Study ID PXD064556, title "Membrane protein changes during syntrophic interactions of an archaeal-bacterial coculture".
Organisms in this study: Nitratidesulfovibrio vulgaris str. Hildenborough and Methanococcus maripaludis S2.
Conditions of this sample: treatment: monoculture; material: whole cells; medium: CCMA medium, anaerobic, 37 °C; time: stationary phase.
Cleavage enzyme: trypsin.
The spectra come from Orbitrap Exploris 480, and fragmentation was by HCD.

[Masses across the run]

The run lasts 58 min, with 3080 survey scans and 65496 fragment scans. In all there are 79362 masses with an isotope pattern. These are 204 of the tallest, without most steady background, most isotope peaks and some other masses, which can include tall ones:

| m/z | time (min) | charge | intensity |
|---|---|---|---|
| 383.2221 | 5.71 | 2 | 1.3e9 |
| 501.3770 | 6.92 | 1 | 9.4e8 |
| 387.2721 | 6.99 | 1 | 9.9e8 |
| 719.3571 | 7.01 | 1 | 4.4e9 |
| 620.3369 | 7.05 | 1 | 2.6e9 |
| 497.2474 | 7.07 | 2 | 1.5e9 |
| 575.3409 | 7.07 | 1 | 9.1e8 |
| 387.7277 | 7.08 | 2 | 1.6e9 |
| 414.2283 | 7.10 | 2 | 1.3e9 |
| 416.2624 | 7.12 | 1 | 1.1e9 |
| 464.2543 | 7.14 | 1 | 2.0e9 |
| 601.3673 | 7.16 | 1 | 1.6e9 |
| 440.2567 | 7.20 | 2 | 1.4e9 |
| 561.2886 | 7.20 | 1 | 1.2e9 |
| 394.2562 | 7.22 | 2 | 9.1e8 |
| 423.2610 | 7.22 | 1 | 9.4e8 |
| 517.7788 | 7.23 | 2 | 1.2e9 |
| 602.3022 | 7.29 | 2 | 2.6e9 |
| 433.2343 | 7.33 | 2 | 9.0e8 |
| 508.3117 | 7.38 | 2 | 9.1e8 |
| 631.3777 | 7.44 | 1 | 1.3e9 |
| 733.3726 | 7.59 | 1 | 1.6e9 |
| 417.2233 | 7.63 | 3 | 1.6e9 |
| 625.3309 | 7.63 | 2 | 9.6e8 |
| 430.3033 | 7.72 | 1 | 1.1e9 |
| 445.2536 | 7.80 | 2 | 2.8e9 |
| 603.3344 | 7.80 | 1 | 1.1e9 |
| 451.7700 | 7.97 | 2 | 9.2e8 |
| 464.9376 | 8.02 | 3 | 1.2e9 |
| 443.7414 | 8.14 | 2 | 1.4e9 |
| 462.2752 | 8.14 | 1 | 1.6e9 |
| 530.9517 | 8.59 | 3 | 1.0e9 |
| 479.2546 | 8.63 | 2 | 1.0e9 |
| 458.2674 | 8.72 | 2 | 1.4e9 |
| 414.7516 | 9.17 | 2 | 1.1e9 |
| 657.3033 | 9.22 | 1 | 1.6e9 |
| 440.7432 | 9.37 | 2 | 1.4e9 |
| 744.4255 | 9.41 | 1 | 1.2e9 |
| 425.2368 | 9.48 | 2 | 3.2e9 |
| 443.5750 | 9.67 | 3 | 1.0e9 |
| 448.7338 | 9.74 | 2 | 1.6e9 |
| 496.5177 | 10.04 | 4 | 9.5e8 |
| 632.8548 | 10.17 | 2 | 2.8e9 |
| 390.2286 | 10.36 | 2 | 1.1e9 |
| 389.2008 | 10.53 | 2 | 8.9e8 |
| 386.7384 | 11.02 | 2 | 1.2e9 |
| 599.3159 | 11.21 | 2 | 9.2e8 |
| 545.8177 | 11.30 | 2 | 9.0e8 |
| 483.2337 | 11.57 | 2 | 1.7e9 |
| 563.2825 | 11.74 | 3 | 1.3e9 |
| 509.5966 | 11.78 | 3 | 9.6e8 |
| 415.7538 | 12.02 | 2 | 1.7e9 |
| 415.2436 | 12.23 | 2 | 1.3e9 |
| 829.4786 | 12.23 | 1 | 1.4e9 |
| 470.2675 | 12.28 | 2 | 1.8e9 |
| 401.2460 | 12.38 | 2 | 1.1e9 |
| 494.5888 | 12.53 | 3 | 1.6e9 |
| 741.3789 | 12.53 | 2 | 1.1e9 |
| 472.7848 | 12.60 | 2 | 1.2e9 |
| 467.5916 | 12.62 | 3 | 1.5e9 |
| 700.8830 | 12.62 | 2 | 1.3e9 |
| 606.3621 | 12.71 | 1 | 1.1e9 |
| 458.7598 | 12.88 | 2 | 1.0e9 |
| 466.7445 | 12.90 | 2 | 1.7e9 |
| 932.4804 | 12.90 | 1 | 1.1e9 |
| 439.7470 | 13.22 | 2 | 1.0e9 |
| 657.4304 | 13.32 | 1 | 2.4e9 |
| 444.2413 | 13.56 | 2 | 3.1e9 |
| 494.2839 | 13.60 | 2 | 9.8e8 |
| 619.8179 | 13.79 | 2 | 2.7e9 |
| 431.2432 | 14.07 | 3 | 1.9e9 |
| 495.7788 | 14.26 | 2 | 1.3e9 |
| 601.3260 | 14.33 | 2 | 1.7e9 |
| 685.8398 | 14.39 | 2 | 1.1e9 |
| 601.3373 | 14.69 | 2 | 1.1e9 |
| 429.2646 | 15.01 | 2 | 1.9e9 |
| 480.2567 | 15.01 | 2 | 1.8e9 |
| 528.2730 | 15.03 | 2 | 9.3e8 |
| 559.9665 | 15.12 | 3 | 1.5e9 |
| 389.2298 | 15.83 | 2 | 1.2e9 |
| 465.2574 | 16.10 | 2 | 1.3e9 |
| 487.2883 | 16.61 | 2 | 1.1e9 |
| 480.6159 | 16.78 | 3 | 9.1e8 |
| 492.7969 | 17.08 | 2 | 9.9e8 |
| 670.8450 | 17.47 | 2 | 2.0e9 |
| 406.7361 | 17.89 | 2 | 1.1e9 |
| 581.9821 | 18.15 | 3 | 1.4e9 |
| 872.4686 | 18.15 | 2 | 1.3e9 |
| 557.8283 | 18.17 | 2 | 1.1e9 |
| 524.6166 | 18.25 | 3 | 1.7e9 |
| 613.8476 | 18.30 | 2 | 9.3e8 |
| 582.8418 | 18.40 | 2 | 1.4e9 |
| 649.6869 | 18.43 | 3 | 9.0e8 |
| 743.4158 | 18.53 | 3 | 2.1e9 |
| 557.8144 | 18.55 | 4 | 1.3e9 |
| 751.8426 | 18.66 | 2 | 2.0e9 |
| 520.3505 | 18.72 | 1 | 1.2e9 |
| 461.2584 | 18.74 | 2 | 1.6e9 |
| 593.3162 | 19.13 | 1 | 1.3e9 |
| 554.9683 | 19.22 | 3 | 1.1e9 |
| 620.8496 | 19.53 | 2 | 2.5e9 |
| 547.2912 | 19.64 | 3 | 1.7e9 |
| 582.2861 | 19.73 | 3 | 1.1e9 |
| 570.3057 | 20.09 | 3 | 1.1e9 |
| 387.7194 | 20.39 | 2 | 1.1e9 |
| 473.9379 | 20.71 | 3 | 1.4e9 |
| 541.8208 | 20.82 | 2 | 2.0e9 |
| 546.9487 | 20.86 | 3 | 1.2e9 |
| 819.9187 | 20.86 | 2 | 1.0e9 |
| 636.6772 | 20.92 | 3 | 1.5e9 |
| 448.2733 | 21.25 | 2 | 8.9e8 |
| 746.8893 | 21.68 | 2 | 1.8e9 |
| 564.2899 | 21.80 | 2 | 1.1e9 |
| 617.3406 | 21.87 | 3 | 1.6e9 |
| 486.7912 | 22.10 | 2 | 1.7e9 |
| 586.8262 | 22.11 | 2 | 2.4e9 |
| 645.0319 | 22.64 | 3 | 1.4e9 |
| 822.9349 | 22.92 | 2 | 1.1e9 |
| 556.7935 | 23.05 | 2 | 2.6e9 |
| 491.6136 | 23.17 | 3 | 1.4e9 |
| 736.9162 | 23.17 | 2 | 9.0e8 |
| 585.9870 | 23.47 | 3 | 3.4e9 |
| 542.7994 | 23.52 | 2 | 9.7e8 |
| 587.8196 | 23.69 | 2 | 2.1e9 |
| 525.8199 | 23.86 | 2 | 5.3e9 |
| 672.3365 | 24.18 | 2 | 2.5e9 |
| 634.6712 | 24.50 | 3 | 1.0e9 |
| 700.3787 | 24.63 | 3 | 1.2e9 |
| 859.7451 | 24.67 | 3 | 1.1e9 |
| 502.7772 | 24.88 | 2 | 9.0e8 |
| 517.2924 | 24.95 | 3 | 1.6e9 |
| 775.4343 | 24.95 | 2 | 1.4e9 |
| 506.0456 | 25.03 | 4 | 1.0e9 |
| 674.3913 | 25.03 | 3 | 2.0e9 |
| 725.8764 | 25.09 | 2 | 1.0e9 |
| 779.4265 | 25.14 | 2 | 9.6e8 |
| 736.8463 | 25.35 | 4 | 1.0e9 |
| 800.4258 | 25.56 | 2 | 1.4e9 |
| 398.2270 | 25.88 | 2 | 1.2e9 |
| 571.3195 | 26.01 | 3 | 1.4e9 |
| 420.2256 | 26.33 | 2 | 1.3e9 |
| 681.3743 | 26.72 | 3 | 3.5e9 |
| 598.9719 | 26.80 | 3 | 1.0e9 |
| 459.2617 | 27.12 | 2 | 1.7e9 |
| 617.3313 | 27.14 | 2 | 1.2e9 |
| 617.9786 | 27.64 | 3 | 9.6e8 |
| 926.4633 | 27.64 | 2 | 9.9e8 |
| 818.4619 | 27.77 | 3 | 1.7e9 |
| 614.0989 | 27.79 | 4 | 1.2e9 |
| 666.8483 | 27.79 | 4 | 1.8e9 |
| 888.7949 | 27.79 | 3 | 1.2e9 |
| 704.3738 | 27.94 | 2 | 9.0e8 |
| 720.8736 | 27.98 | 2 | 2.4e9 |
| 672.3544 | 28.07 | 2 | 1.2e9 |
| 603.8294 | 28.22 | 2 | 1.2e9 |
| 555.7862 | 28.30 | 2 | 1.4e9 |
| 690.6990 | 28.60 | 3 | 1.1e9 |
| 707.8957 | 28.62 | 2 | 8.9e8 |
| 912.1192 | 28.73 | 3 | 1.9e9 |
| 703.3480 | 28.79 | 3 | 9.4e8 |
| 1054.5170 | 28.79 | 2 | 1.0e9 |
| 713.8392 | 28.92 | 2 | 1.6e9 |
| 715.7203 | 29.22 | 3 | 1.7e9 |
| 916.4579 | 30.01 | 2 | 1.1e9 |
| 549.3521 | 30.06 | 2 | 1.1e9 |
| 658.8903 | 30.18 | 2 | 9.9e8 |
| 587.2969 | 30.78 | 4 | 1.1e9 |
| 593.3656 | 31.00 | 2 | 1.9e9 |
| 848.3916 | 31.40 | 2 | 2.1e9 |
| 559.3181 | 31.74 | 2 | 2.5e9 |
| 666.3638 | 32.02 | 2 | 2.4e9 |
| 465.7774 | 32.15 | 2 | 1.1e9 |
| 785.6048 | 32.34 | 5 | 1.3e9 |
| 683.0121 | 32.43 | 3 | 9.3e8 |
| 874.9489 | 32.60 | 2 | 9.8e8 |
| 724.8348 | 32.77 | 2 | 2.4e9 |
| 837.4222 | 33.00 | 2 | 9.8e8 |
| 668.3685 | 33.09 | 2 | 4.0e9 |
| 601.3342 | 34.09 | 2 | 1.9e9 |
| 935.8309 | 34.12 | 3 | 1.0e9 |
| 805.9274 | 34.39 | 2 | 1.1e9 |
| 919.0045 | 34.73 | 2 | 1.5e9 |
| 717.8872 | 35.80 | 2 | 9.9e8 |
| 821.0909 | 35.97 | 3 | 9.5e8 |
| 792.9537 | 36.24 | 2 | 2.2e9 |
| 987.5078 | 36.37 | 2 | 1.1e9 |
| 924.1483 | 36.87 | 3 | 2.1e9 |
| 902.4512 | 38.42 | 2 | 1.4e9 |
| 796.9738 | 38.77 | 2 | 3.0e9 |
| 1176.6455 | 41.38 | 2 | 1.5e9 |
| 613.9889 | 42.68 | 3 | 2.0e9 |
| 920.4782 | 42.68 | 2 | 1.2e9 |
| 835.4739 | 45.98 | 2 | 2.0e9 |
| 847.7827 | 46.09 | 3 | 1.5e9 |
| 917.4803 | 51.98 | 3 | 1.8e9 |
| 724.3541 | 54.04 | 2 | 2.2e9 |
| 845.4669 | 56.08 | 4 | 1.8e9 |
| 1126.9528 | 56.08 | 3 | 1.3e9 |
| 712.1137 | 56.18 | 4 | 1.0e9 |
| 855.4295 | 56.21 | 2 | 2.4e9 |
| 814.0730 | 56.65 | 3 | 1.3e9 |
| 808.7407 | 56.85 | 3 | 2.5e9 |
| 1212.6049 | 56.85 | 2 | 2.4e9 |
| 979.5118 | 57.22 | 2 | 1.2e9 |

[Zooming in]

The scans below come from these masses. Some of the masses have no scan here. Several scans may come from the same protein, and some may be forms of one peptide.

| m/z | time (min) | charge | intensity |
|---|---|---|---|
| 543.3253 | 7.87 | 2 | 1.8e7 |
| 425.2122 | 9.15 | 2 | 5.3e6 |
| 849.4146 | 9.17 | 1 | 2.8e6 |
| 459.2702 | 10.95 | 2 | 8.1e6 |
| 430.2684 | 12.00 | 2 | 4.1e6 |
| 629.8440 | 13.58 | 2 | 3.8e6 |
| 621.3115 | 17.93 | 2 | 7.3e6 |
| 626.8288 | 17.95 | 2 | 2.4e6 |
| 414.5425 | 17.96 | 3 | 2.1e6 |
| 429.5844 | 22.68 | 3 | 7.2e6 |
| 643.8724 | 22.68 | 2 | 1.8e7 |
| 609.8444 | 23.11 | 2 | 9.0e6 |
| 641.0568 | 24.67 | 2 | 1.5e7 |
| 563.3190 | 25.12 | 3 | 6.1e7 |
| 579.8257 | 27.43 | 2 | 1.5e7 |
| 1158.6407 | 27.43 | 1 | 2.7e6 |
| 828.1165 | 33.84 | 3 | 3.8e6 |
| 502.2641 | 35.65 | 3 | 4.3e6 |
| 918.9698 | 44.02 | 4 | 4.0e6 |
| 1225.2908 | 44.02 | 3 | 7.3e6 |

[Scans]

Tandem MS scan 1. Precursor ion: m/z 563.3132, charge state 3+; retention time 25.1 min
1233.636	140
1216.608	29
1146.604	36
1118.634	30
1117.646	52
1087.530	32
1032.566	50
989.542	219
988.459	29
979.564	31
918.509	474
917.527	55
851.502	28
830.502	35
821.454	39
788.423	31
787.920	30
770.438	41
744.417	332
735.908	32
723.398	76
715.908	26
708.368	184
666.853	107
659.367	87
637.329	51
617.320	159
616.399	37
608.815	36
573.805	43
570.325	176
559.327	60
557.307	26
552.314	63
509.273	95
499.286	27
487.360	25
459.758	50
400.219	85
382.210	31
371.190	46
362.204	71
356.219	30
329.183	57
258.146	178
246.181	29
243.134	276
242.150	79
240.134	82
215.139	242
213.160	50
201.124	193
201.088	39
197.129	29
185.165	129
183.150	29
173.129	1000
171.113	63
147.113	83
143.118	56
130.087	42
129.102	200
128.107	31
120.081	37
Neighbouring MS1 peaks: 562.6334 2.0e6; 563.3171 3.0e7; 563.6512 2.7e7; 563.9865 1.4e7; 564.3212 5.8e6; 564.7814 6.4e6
Peptide: unidentified
Part of the spectrum fits: SIGLAEKAPIAQFSQK (3+), giving 147.113 y1, 201.124 b2, 258.146 b3, 362.204 y3, 509.273 y4, 637.329 y5, 708.368 y6, 770.438 b8, 821.454 y7, 918.509 y8, 989.542 y9

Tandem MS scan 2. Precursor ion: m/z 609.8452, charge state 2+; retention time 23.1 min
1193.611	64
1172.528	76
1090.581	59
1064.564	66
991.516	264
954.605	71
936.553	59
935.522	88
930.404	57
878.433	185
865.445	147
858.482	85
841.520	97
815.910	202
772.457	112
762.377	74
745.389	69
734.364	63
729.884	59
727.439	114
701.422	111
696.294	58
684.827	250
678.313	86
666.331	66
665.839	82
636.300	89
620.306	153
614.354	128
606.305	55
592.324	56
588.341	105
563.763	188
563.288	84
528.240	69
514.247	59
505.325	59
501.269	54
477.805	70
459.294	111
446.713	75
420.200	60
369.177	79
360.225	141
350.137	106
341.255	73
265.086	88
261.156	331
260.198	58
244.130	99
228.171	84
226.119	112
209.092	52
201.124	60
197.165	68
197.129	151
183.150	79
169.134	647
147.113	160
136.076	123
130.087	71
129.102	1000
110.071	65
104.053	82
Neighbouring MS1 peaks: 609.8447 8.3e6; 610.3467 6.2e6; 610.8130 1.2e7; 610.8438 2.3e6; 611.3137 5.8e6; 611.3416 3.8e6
Peptide: KVISLDGKLMD
Certainty: 99%
Protein: Ferredoxin (MMP0721, Q6LZA8)
Annotation: 265.086 y2, 563.288 y5, 678.313 y6, 878.433 y8, 991.516 y9, 1090.581 y10, 228.171 b2, 341.255 b3, 841.520 b8, 954.605 b9, 477.805 b9(2+), 104.053 imm. M

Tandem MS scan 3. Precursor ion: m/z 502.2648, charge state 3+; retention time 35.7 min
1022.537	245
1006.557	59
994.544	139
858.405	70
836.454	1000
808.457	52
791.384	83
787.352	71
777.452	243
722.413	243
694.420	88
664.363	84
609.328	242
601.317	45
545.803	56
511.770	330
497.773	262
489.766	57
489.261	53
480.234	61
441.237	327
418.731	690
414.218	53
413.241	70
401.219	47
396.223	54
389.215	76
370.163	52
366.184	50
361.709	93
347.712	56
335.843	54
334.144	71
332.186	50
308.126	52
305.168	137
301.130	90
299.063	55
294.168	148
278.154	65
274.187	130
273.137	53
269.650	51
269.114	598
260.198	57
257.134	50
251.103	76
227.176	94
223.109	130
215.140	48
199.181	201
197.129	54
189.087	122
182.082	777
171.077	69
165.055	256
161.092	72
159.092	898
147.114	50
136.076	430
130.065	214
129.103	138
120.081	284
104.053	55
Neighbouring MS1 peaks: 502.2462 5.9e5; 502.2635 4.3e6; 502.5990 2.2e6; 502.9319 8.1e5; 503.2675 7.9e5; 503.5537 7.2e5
Peptide: unknown

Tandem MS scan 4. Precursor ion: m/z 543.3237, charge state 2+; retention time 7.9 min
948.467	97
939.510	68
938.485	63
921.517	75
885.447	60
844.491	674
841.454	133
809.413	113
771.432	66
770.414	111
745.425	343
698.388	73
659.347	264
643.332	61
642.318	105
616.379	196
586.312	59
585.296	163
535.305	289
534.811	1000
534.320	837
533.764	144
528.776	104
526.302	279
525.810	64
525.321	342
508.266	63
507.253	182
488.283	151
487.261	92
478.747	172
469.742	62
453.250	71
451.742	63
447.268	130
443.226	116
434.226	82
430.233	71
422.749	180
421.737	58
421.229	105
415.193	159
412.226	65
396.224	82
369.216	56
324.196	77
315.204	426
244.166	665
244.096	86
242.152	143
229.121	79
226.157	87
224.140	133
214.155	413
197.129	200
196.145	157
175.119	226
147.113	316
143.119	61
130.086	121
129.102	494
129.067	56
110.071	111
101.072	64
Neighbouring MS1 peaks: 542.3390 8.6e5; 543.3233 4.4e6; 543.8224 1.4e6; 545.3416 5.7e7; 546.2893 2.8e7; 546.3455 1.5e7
Peptide: QIVEKNNIK
Certainty: 99%
Protein: Ferredoxin (MMP0721, Q6LZA8)
Annotation: 147.113 y1, 488.283 y4, 616.379 y5, 745.425 y6, 844.491 y7, 422.749 y7(2+), 242.152 b2, 129.102 y1-H2O, 130.086 y1-NH3, 224.140 b2-H2O, 324.196 b3-NH3, 809.413 b7-NH3, 921.517 b8-H2O, 101.072 a1, 214.155 a2, 534.320 precursor-H2O(2+), 534.811 precursor-NH3(2+), 229.121 internal VE

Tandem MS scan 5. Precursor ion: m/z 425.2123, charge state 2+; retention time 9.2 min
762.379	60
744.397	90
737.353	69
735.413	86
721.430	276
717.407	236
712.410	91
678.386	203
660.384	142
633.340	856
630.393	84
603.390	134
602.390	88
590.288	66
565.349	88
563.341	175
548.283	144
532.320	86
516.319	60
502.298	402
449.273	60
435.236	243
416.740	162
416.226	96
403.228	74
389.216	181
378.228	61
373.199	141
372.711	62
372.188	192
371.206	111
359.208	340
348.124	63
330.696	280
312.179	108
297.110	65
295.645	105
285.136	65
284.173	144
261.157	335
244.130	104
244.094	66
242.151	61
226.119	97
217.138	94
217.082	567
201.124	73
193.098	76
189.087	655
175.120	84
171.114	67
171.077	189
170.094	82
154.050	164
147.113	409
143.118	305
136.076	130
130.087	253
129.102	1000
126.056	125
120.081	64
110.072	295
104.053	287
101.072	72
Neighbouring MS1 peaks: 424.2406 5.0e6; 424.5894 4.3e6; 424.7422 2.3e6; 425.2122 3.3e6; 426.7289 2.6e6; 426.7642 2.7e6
Peptide: SEMLQNK
Certainty: 95%
Protein: Ferredoxin (MMP0721, Q6LZA8)
Annotation: 147.113 y1, 261.157 y2, 389.216 y3, 502.298 y4, 633.340 y5, 762.379 y6, 217.082 b2, 348.124 b3, 129.102 y1-H2O, 130.087 y1-NH3, 244.130 y2-NH3, 371.206 y3-H2O, 372.188 y3-NH3, 189.087 a2, 101.072 imm. Q, 104.053 imm. M

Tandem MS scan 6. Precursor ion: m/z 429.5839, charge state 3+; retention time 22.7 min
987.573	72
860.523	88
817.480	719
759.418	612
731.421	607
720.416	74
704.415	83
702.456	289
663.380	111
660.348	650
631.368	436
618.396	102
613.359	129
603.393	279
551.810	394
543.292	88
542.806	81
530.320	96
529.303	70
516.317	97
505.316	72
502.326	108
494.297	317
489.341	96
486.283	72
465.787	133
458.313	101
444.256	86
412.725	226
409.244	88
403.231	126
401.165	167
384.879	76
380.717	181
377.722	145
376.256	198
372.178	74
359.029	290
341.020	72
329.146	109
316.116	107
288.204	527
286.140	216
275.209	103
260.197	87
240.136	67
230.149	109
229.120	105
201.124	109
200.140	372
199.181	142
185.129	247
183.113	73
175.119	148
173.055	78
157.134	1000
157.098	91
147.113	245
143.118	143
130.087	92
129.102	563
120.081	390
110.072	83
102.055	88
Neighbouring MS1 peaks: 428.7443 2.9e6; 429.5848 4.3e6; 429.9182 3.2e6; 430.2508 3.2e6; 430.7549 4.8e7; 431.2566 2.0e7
Peptide: ALDGLDVNITKK
Certainty: 99%
Protein: Ferredoxin (MMP0721, Q6LZA8)
Annotation: 147.113 y1, 275.209 y2, 376.256 y3, 489.341 y4, 702.456 y6, 817.480 y7, 409.244 y7(2+), 465.787 y8(2+), 494.297 y9(2+), 551.810 y10(2+), 185.129 b2, 129.102 y1-H2O, 130.087 y1-NH3, 542.806 y10-H2O(2+), 543.292 y10-NH3(2+), 157.134 a2, 286.140 internal LDG, 329.146 internal DVN, 401.165 internal DGLD

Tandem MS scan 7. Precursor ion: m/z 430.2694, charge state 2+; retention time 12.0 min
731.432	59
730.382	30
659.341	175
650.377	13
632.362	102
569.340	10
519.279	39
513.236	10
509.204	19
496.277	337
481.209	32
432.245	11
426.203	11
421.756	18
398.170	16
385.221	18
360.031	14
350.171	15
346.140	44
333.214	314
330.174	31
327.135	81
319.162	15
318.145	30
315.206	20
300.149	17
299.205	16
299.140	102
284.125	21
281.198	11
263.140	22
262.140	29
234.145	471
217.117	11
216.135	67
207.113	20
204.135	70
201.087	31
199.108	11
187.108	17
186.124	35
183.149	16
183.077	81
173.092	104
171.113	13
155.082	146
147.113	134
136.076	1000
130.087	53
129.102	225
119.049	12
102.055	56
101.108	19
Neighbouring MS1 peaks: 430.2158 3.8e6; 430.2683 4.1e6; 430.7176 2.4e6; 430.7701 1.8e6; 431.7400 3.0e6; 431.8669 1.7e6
Relative to scan 2, this peptide measures about 359.15 Da lighter. Moved by the same mass: that scan's y5 to 204.135 (y2 here), y6 to 319.162 (y3 here), y8 to 519.279 (y5 here), y9 to 632.362 (y6 here), y10 to 731.432 (y7 here).
Peptide: KVISLDGK
Certainty: 90%
Protein: Ferredoxin (MMP0721, Q6LZA8)
Annotation: 147.113 y1, 204.135 y2, 319.162 y3, 432.245 y4, 519.279 y5, 632.362 y6, 731.432 y7, 129.102 y1-H2O, 130.087 y1-NH3, 186.124 y2-H2O, 187.108 y2-NH3, 101.108 a1, 421.756 precursor-NH3(2+)
Likely also present: EAYYVSK (2+), giving 201.087 b2, 234.145 y2, 333.214 y3, 496.277 y4, 659.341 y5, 730.382 y6

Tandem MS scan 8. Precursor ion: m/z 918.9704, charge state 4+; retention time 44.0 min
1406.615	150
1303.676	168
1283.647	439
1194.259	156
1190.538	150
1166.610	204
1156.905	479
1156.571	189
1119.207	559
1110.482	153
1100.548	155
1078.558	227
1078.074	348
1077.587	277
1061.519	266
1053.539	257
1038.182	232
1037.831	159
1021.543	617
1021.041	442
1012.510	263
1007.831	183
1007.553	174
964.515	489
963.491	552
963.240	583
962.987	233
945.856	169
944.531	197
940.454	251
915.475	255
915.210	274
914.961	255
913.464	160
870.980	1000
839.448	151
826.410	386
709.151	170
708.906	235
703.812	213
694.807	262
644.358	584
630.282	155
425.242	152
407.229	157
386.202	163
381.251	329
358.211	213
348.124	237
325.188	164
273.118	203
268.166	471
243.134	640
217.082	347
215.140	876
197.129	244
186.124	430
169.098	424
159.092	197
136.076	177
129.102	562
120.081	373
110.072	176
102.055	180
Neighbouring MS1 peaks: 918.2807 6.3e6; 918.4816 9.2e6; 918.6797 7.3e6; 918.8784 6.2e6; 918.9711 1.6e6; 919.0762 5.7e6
Peptide: SEMLQNKETESELLNWPVQLHLLNPNASYFK
Certainty: 60%
Next best: SEMLQNKETESELLNWPVQLHILNPNASYFK [30%]
Protein: Ferredoxin (MMP0721, Q6LZA8)
Annotation for the first candidate: 826.410 y7, 940.454 y8, 1053.539 y9, 1303.676 y11, 870.980 y15(2+), 1021.041 y17(2+), 1077.587 y18(2+), 217.082 b2, 348.124 b3, 1190.538 b10, 1406.615 b12, 703.812 b12(2+), 129.102 y1-H2O, 630.282 b11-H2O(2+), 694.807 b12-H2O(2+), 273.118 internal NAS, 325.188 internal PVQ, 102.055 imm. E, 110.072 imm. H, 120.081 imm. F, 136.076 imm. Y, 159.092 imm. W, 1021.543 y17(2+)+i

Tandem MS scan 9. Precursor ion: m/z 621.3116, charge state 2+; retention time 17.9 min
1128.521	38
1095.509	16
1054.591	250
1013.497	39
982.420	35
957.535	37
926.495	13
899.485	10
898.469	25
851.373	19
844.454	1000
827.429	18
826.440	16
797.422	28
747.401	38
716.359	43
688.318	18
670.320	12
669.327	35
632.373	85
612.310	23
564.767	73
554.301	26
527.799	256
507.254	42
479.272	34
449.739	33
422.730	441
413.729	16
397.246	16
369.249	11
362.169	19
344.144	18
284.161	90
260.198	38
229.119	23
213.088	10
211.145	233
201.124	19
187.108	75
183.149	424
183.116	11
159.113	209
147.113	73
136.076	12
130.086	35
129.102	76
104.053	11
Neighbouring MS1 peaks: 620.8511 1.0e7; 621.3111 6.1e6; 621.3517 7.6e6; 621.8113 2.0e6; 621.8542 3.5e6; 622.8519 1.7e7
Peptide: LDDTKDYMLK
Certainty: 99%
Protein: Ferredoxin (MMP0721, Q6LZA8)
Annotation: 147.113 y1, 260.198 y2, 554.301 y4, 669.327 y5, 797.422 y6, 898.469 y7, 449.739 y7(2+), 1013.497 y8, 507.254 y8(2+), 1128.521 y9, 564.767 y9(2+), 229.119 b2, 344.144 b3, 688.318 b6, 851.373 b7, 982.420 b8, 1095.509 b9, 129.102 y1-H2O, 130.086 y1-NH3, 201.124 a2, 104.053 imm. M, 136.076 imm. Y

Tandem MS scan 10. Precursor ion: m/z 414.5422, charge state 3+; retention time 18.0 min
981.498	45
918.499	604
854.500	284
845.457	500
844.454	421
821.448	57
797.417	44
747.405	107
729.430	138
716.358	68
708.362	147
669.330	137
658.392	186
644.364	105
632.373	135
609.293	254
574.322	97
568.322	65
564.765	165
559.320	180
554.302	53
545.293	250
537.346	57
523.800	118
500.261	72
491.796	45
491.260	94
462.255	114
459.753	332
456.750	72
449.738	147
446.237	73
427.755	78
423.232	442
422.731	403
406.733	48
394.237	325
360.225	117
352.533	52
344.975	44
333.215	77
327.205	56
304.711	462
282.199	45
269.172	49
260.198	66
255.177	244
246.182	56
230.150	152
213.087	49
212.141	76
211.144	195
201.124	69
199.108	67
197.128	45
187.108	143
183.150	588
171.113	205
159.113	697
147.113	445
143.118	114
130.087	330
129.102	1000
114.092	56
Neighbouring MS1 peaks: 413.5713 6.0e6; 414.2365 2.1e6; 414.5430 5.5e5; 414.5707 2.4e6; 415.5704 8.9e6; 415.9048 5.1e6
Same neutral mass as scan 9, at another charge and at about the same time. The peaks in common include scan 9's y1, y2, y4, y5, y6, y7(2+) and y9(2+).
Peptide: LDDTKDYMLK
Certainty: 90%
Protein: Ferredoxin (MMP0721, Q6LZA8)
Annotation: 147.113 y1, 260.198 y2, 554.302 y4, 669.330 y5, 797.417 y6, 449.738 y7(2+), 564.765 y9(2+), 129.102 y1-H2O, 130.087 y1-NH3, 201.124 a2

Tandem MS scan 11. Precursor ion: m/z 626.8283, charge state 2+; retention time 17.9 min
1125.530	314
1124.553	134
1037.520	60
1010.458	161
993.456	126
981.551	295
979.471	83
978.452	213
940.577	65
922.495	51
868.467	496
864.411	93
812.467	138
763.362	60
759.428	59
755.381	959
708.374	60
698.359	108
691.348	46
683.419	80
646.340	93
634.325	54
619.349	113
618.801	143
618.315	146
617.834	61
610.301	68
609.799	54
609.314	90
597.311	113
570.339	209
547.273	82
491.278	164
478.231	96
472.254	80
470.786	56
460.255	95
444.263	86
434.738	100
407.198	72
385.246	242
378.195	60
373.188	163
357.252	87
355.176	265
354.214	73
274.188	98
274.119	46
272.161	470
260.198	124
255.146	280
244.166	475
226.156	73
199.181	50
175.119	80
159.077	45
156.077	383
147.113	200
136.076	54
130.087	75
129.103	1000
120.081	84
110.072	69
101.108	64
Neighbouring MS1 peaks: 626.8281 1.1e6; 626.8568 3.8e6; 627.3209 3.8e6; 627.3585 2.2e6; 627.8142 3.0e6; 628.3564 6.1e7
Peptide: KSDYIVGDDLK
Certainty: 90%
Protein: DNA repair protein (MMP1001, Q6LYJ0)
Annotation: 147.113 y1, 260.198 y2, 547.273 y5, 646.340 y6, 759.428 y7, 922.495 y8, 1037.520 y9, 1124.553 y10, 993.456 b9, 129.103 y1-H2O, 130.087 y1-NH3, 101.108 a1, 618.315 precursor-NH3(2+), 136.076 imm. Y
Likely also present: TGILIGTHGEVR (2+), giving 159.077 b2, 175.119 y1, 272.161 b3, 274.188 y2, 385.246 b4, 460.255 y4, 597.311 y5, 698.359 y6, 755.381 y7, 868.467 y8, 981.551 y9

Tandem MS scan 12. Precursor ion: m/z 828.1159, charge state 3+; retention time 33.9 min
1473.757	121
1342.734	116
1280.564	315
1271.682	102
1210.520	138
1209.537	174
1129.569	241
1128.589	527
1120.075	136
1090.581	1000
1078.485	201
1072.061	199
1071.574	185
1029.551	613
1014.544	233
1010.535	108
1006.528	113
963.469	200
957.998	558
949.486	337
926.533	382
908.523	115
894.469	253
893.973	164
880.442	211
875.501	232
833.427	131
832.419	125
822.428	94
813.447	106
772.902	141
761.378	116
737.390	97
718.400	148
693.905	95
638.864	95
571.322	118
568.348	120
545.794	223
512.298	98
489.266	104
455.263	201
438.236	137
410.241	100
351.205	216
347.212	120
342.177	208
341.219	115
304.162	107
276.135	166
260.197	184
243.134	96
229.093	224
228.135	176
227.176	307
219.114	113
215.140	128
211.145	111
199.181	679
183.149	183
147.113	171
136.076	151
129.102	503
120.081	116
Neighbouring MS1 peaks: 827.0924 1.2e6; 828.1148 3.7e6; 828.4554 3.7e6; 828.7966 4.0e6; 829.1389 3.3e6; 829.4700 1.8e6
Peptide: LLNNIQELAMANKPVDSEIELK
Certainty: 99%
Protein: DNA repair protein (MMP1001, Q6LYJ0)
Annotation: 147.113 y1, 260.197 y2, 718.400 y6, 833.427 y7, 1029.551 y9, 1271.682 y11, 1342.734 y12, 1473.757 y13, 737.390 y13(2+), 772.902 y14(2+), 893.973 y16(2+), 957.998 y17(2+), 1014.544 y18(2+), 1071.574 y19(2+), 1128.589 y20(2+), 227.176 b2, 341.219 b3, 455.263 b4, 568.348 b5, 129.102 y1-H2O, 949.486 y17-NH3(2+), 1120.075 y20-NH3(2+), 438.236 b4-NH3, 199.181 a2, 822.428 precursor-NH3(3+), 228.135 internal LN, 229.093 internal NN, 342.177 internal LNN, 894.469 y16(2+)+i
Likely also present: EIIKNTNLPIGTVPIYEVGVDAK (3+), giving 243.134 b2, 489.266 y5, 813.447 b7, 880.442 y8, 926.533 b8, 1090.581 y10

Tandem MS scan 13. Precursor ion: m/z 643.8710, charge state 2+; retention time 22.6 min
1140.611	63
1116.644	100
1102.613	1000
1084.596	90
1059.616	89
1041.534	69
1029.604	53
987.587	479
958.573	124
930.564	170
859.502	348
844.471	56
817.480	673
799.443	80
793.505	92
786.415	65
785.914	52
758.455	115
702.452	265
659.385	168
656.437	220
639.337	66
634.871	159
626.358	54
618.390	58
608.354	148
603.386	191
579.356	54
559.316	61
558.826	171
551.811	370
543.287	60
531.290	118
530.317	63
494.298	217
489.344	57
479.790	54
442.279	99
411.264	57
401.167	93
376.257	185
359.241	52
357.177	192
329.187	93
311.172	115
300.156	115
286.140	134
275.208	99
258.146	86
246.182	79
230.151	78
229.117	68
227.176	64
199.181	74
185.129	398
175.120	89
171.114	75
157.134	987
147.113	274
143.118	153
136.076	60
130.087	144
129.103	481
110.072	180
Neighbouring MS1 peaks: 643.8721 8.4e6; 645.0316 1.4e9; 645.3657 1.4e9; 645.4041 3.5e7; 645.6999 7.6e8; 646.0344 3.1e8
Same neutral mass as scan 6, at another charge and at about the same time. Recurring here: that scan's y1, y2, y3, y4, y6, y7, y9(2+) and y10(2+).
Peptide: ALDGLDVNITKK
Certainty: 99%
Protein: Ferredoxin (MMP0721, Q6LZA8)
Annotation: 147.113 y1, 275.208 y2, 376.257 y3, 489.344 y4, 603.386 y5, 702.452 y6, 817.480 y7, 930.564 y8, 987.587 y9, 494.298 y9(2+), 1102.613 y10, 551.811 y10(2+), 608.354 y11(2+), 185.129 b2, 300.156 b3, 357.177 b4, 129.103 y1-H2O, 130.087 y1-NH3, 1084.596 y10-H2O, 157.134 a2, 634.871 precursor-H2O(2+), 143.118 internal GL-CO, 171.114 internal GL, 229.117 internal LD, 230.151 internal TK, 286.140 internal LDG, 401.167 internal DGLD

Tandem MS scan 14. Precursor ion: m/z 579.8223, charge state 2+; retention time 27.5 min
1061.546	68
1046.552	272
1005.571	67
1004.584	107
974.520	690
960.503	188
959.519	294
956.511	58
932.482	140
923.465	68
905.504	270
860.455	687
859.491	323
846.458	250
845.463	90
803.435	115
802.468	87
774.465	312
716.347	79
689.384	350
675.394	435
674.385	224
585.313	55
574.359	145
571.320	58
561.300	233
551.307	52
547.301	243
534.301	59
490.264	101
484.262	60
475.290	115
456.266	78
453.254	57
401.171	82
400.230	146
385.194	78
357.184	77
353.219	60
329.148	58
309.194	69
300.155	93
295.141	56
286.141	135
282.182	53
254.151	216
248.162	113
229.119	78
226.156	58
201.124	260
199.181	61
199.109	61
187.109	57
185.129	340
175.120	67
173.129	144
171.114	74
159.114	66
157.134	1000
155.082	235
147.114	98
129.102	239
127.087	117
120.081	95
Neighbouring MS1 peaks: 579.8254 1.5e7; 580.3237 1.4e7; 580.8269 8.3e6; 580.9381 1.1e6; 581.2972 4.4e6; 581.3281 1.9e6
Against scan 13, this peptide measures about 128.10 Da lighter. Shared peaks include scan 13's b2, b3 and y1. Shifted by that mass: scan 13's y3 to 248.162 (y2 here), y5 to 475.290 (y4 here), y6 to 574.359 (y5 here), y7 to 689.384 (y6 here), y8 to 802.468 (y7 here).
Peptide: ALDGLDVNITK
Certainty: 99%
Protein: Ferredoxin (MMP0721, Q6LZA8)
Annotation: 147.114 y1, 248.162 y2, 475.290 y4, 574.359 y5, 689.384 y6, 802.468 y7, 859.491 y8, 974.520 y9, 185.129 b2, 300.155 b3, 129.102 y1-H2O, 956.511 y9-H2O, 157.134 a2, 286.141 internal LDG, 329.148 internal DVN, 401.171 internal DGLD

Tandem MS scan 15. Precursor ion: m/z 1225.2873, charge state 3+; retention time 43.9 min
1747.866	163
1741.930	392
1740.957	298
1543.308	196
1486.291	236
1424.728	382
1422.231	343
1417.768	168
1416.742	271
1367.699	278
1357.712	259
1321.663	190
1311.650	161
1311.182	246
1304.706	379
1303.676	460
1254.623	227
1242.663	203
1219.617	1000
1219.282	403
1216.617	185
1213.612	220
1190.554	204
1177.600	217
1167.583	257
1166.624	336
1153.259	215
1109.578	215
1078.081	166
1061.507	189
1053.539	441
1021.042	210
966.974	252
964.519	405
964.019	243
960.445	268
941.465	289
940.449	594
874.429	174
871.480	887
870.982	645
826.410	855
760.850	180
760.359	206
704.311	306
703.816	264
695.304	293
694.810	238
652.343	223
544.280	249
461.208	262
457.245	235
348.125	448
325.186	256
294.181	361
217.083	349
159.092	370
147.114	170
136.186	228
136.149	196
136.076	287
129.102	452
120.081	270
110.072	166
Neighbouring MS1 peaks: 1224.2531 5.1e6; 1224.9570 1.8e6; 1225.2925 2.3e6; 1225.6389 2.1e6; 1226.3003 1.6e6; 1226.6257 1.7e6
Compared with scan 5, the neutral mass is about 2824.43 Da heavier. Recurring here: scan 5's b2, b3 and y1.
Peptide: SEMLQNKETESELLN[Deamidated]WPVQLHLLNPNASYFK
Certainty: 55%
Next best: SEMLQNKETESELLNWPVQ[Deamidated]LHLLNPNASYFK [20%]; SEMLQNKETESELLNWPVQ[Deamidated]LHILNPNASYFK [20%]
Protein: Ferredoxin (MMP0721, Q6LZA8)
Annotation for the first candidate: 147.114 y1, 294.181 y2, 457.245 y3, 544.280 y4, 826.410 y7, 940.449 y8, 1053.539 y9, 1166.624 y10, 1303.676 y11, 652.343 y11(2+), 1416.742 y12, 1740.957 y15, 870.982 y15(2+), 964.019 y16(2+), 1078.081 y18(2+), 1242.663 y21(2+), 1357.712 y23(2+), 1422.231 y24(2+), 1486.291 y25(2+), 1543.308 y26(2+), 1109.578 y28(3+), 1153.259 y29(3+), 217.083 b2, 348.125 b3, 461.208 b4, 960.445 b8, 1061.507 b9, 1190.554 b10, 703.816 b12(2+), 760.359 b13(2+), 874.429 b15(2+), 1254.623 b21(2+), 1311.182 b22(2+), 1367.699 b23(2+), 1424.728 b24(2+), 129.102 y1-H2O, 694.810 b12-H2O(2+), 695.304 b12-NH3(2+), 1219.282 precursor-H2O(3+), 1219.617 precursor-NH3(3+), 110.072 imm. H, 120.081 imm. F, 136.076 imm. Y, 159.092 imm. W, 704.311 b12(2+)+i, 871.480 y15(2+)+i, 964.519 y16(2+)+i

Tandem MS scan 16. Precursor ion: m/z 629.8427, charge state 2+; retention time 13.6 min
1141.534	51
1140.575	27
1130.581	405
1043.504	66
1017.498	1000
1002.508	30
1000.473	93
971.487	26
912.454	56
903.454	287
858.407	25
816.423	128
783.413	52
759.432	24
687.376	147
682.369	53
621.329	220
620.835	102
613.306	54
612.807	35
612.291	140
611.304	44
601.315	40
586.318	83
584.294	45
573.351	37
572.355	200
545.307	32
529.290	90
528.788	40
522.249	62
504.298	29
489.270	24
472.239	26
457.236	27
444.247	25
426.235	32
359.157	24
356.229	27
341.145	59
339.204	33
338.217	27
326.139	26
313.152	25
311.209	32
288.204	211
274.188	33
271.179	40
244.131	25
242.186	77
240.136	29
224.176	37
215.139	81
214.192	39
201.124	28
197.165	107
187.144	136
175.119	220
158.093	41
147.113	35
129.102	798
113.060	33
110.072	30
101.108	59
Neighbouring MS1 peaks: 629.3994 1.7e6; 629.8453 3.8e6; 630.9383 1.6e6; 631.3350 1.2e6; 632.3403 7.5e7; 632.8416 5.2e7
Peptide: KINSEDGNILR
Certainty: 99%
Protein: Uncharacterized protein (MMP1262, Q6LXT5)
Annotation: 175.119 y1, 288.204 y2, 572.355 y5, 687.376 y6, 816.423 y7, 903.454 y8, 1017.498 y9, 1130.581 y10, 242.186 b2, 356.229 b3, 971.487 b9, 158.093 y1-NH3, 271.179 y2-NH3, 1000.473 y9-NH3, 224.176 b2-H2O, 338.217 b3-H2O, 339.204 b3-NH3, 426.235 b4-NH3, 101.108 a1, 214.192 a2, 620.835 precursor-H2O(2+), 621.329 precursor-NH3(2+)
Likely also present: TLMETHEQIR (2+), giving 215.139 b2, 545.307 y4, 682.369 y5, 783.413 y6, 912.454 y7

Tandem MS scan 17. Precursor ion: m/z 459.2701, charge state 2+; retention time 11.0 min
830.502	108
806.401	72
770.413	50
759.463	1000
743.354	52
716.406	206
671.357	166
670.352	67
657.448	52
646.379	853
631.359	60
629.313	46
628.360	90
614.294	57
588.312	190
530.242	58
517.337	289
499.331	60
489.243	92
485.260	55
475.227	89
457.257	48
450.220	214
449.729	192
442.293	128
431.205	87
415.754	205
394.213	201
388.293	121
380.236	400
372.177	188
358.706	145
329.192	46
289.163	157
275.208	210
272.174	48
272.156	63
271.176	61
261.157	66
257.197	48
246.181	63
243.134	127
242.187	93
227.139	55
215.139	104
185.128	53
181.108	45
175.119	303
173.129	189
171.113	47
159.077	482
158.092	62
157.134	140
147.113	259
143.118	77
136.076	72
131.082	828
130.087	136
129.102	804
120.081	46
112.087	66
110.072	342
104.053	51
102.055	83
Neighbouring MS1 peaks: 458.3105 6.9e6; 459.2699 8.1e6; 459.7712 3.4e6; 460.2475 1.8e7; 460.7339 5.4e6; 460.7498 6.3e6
Peptide: SALEEIKK
Certainty: 99%
Protein: DNA repair protein (MMP1001, Q6LYJ0)
Annotation: 147.113 y1, 275.208 y2, 388.293 y3, 517.337 y4, 646.379 y5, 759.463 y6, 380.236 y6(2+), 830.502 y7, 415.754 y7(2+), 159.077 b2, 530.242 b5, 129.102 y1-H2O, 130.087 y1-NH3, 257.197 y2-H2O, 131.082 a2, 157.134 internal AL-CO, 185.128 internal AL, 215.139 internal LE-CO, 242.187 internal IK, 243.134 internal LE, 372.177 internal LEE, 485.260 internal LEEI, 102.055 imm. E

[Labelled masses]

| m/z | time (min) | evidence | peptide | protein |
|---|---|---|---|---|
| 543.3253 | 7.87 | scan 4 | QIVEKNNIK | Ferredoxin (Q6LZA8) |
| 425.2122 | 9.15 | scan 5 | SEMLQNK | Ferredoxin (Q6LZA8) |
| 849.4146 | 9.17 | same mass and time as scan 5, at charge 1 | SEMLQNK | Ferredoxin (Q6LZA8) |
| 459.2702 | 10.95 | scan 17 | SALEEIKK | DNA repair protein (Q6LYJ0) |
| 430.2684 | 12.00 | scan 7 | KVISLDGK | Ferredoxin (Q6LZA8) |
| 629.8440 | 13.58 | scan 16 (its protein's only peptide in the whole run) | KINSEDGNILR | Uncharacterized protein (Q6LXT5) (rests on one peptide) |
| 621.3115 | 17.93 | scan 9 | LDDTKDYMLK | Ferredoxin (Q6LZA8) |
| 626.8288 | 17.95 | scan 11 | KSDYIVGDDLK | DNA repair protein (Q6LYJ0) |
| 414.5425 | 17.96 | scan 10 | LDDTKDYMLK | Ferredoxin (Q6LZA8) |
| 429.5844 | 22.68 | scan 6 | ALDGLDVNITKK | Ferredoxin (Q6LZA8) |
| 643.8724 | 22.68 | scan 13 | ALDGLDVNITKK | Ferredoxin (Q6LZA8) |
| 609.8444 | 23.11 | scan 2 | KVISLDGKLMD | Ferredoxin (Q6LZA8) |
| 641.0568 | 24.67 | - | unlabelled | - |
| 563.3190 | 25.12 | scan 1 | unlabelled | - |
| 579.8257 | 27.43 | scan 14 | ALDGLDVNITK | Ferredoxin (Q6LZA8) |
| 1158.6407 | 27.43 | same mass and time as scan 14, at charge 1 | ALDGLDVNITK | Ferredoxin (Q6LZA8) |
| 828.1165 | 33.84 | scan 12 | LLNNIQELAMANKPVDSEIELK | DNA repair protein (Q6LYJ0) |
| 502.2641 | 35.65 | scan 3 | unlabelled | - |
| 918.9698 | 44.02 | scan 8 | SEMLQNKETESELLNWPVQLHLLNPNASYFK (I or L uncertain) | Ferredoxin (Q6LZA8) |
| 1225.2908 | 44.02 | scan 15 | SEMLQNKETESELLN[Deamidated]WPVQLHLLNPNASYFK (site uncertain) | Ferredoxin (Q6LZA8) |

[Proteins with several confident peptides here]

- Scans 2, 4, 5, 6, 7, 8, 9, 10, 13, 14 and 15: 8 peptides of Ferredoxin (MMP0721, Q6LZA8). These scans cover residues 98-128, 163-172, 175-183 and 205-226 of its 226 residues.
- Scans 11, 12 and 17: 3 peptides of DNA repair protein (MMP1001, Q6LYJ0). These scans cover residues 117-138, 174-184 and 370-377 of its 406 residues.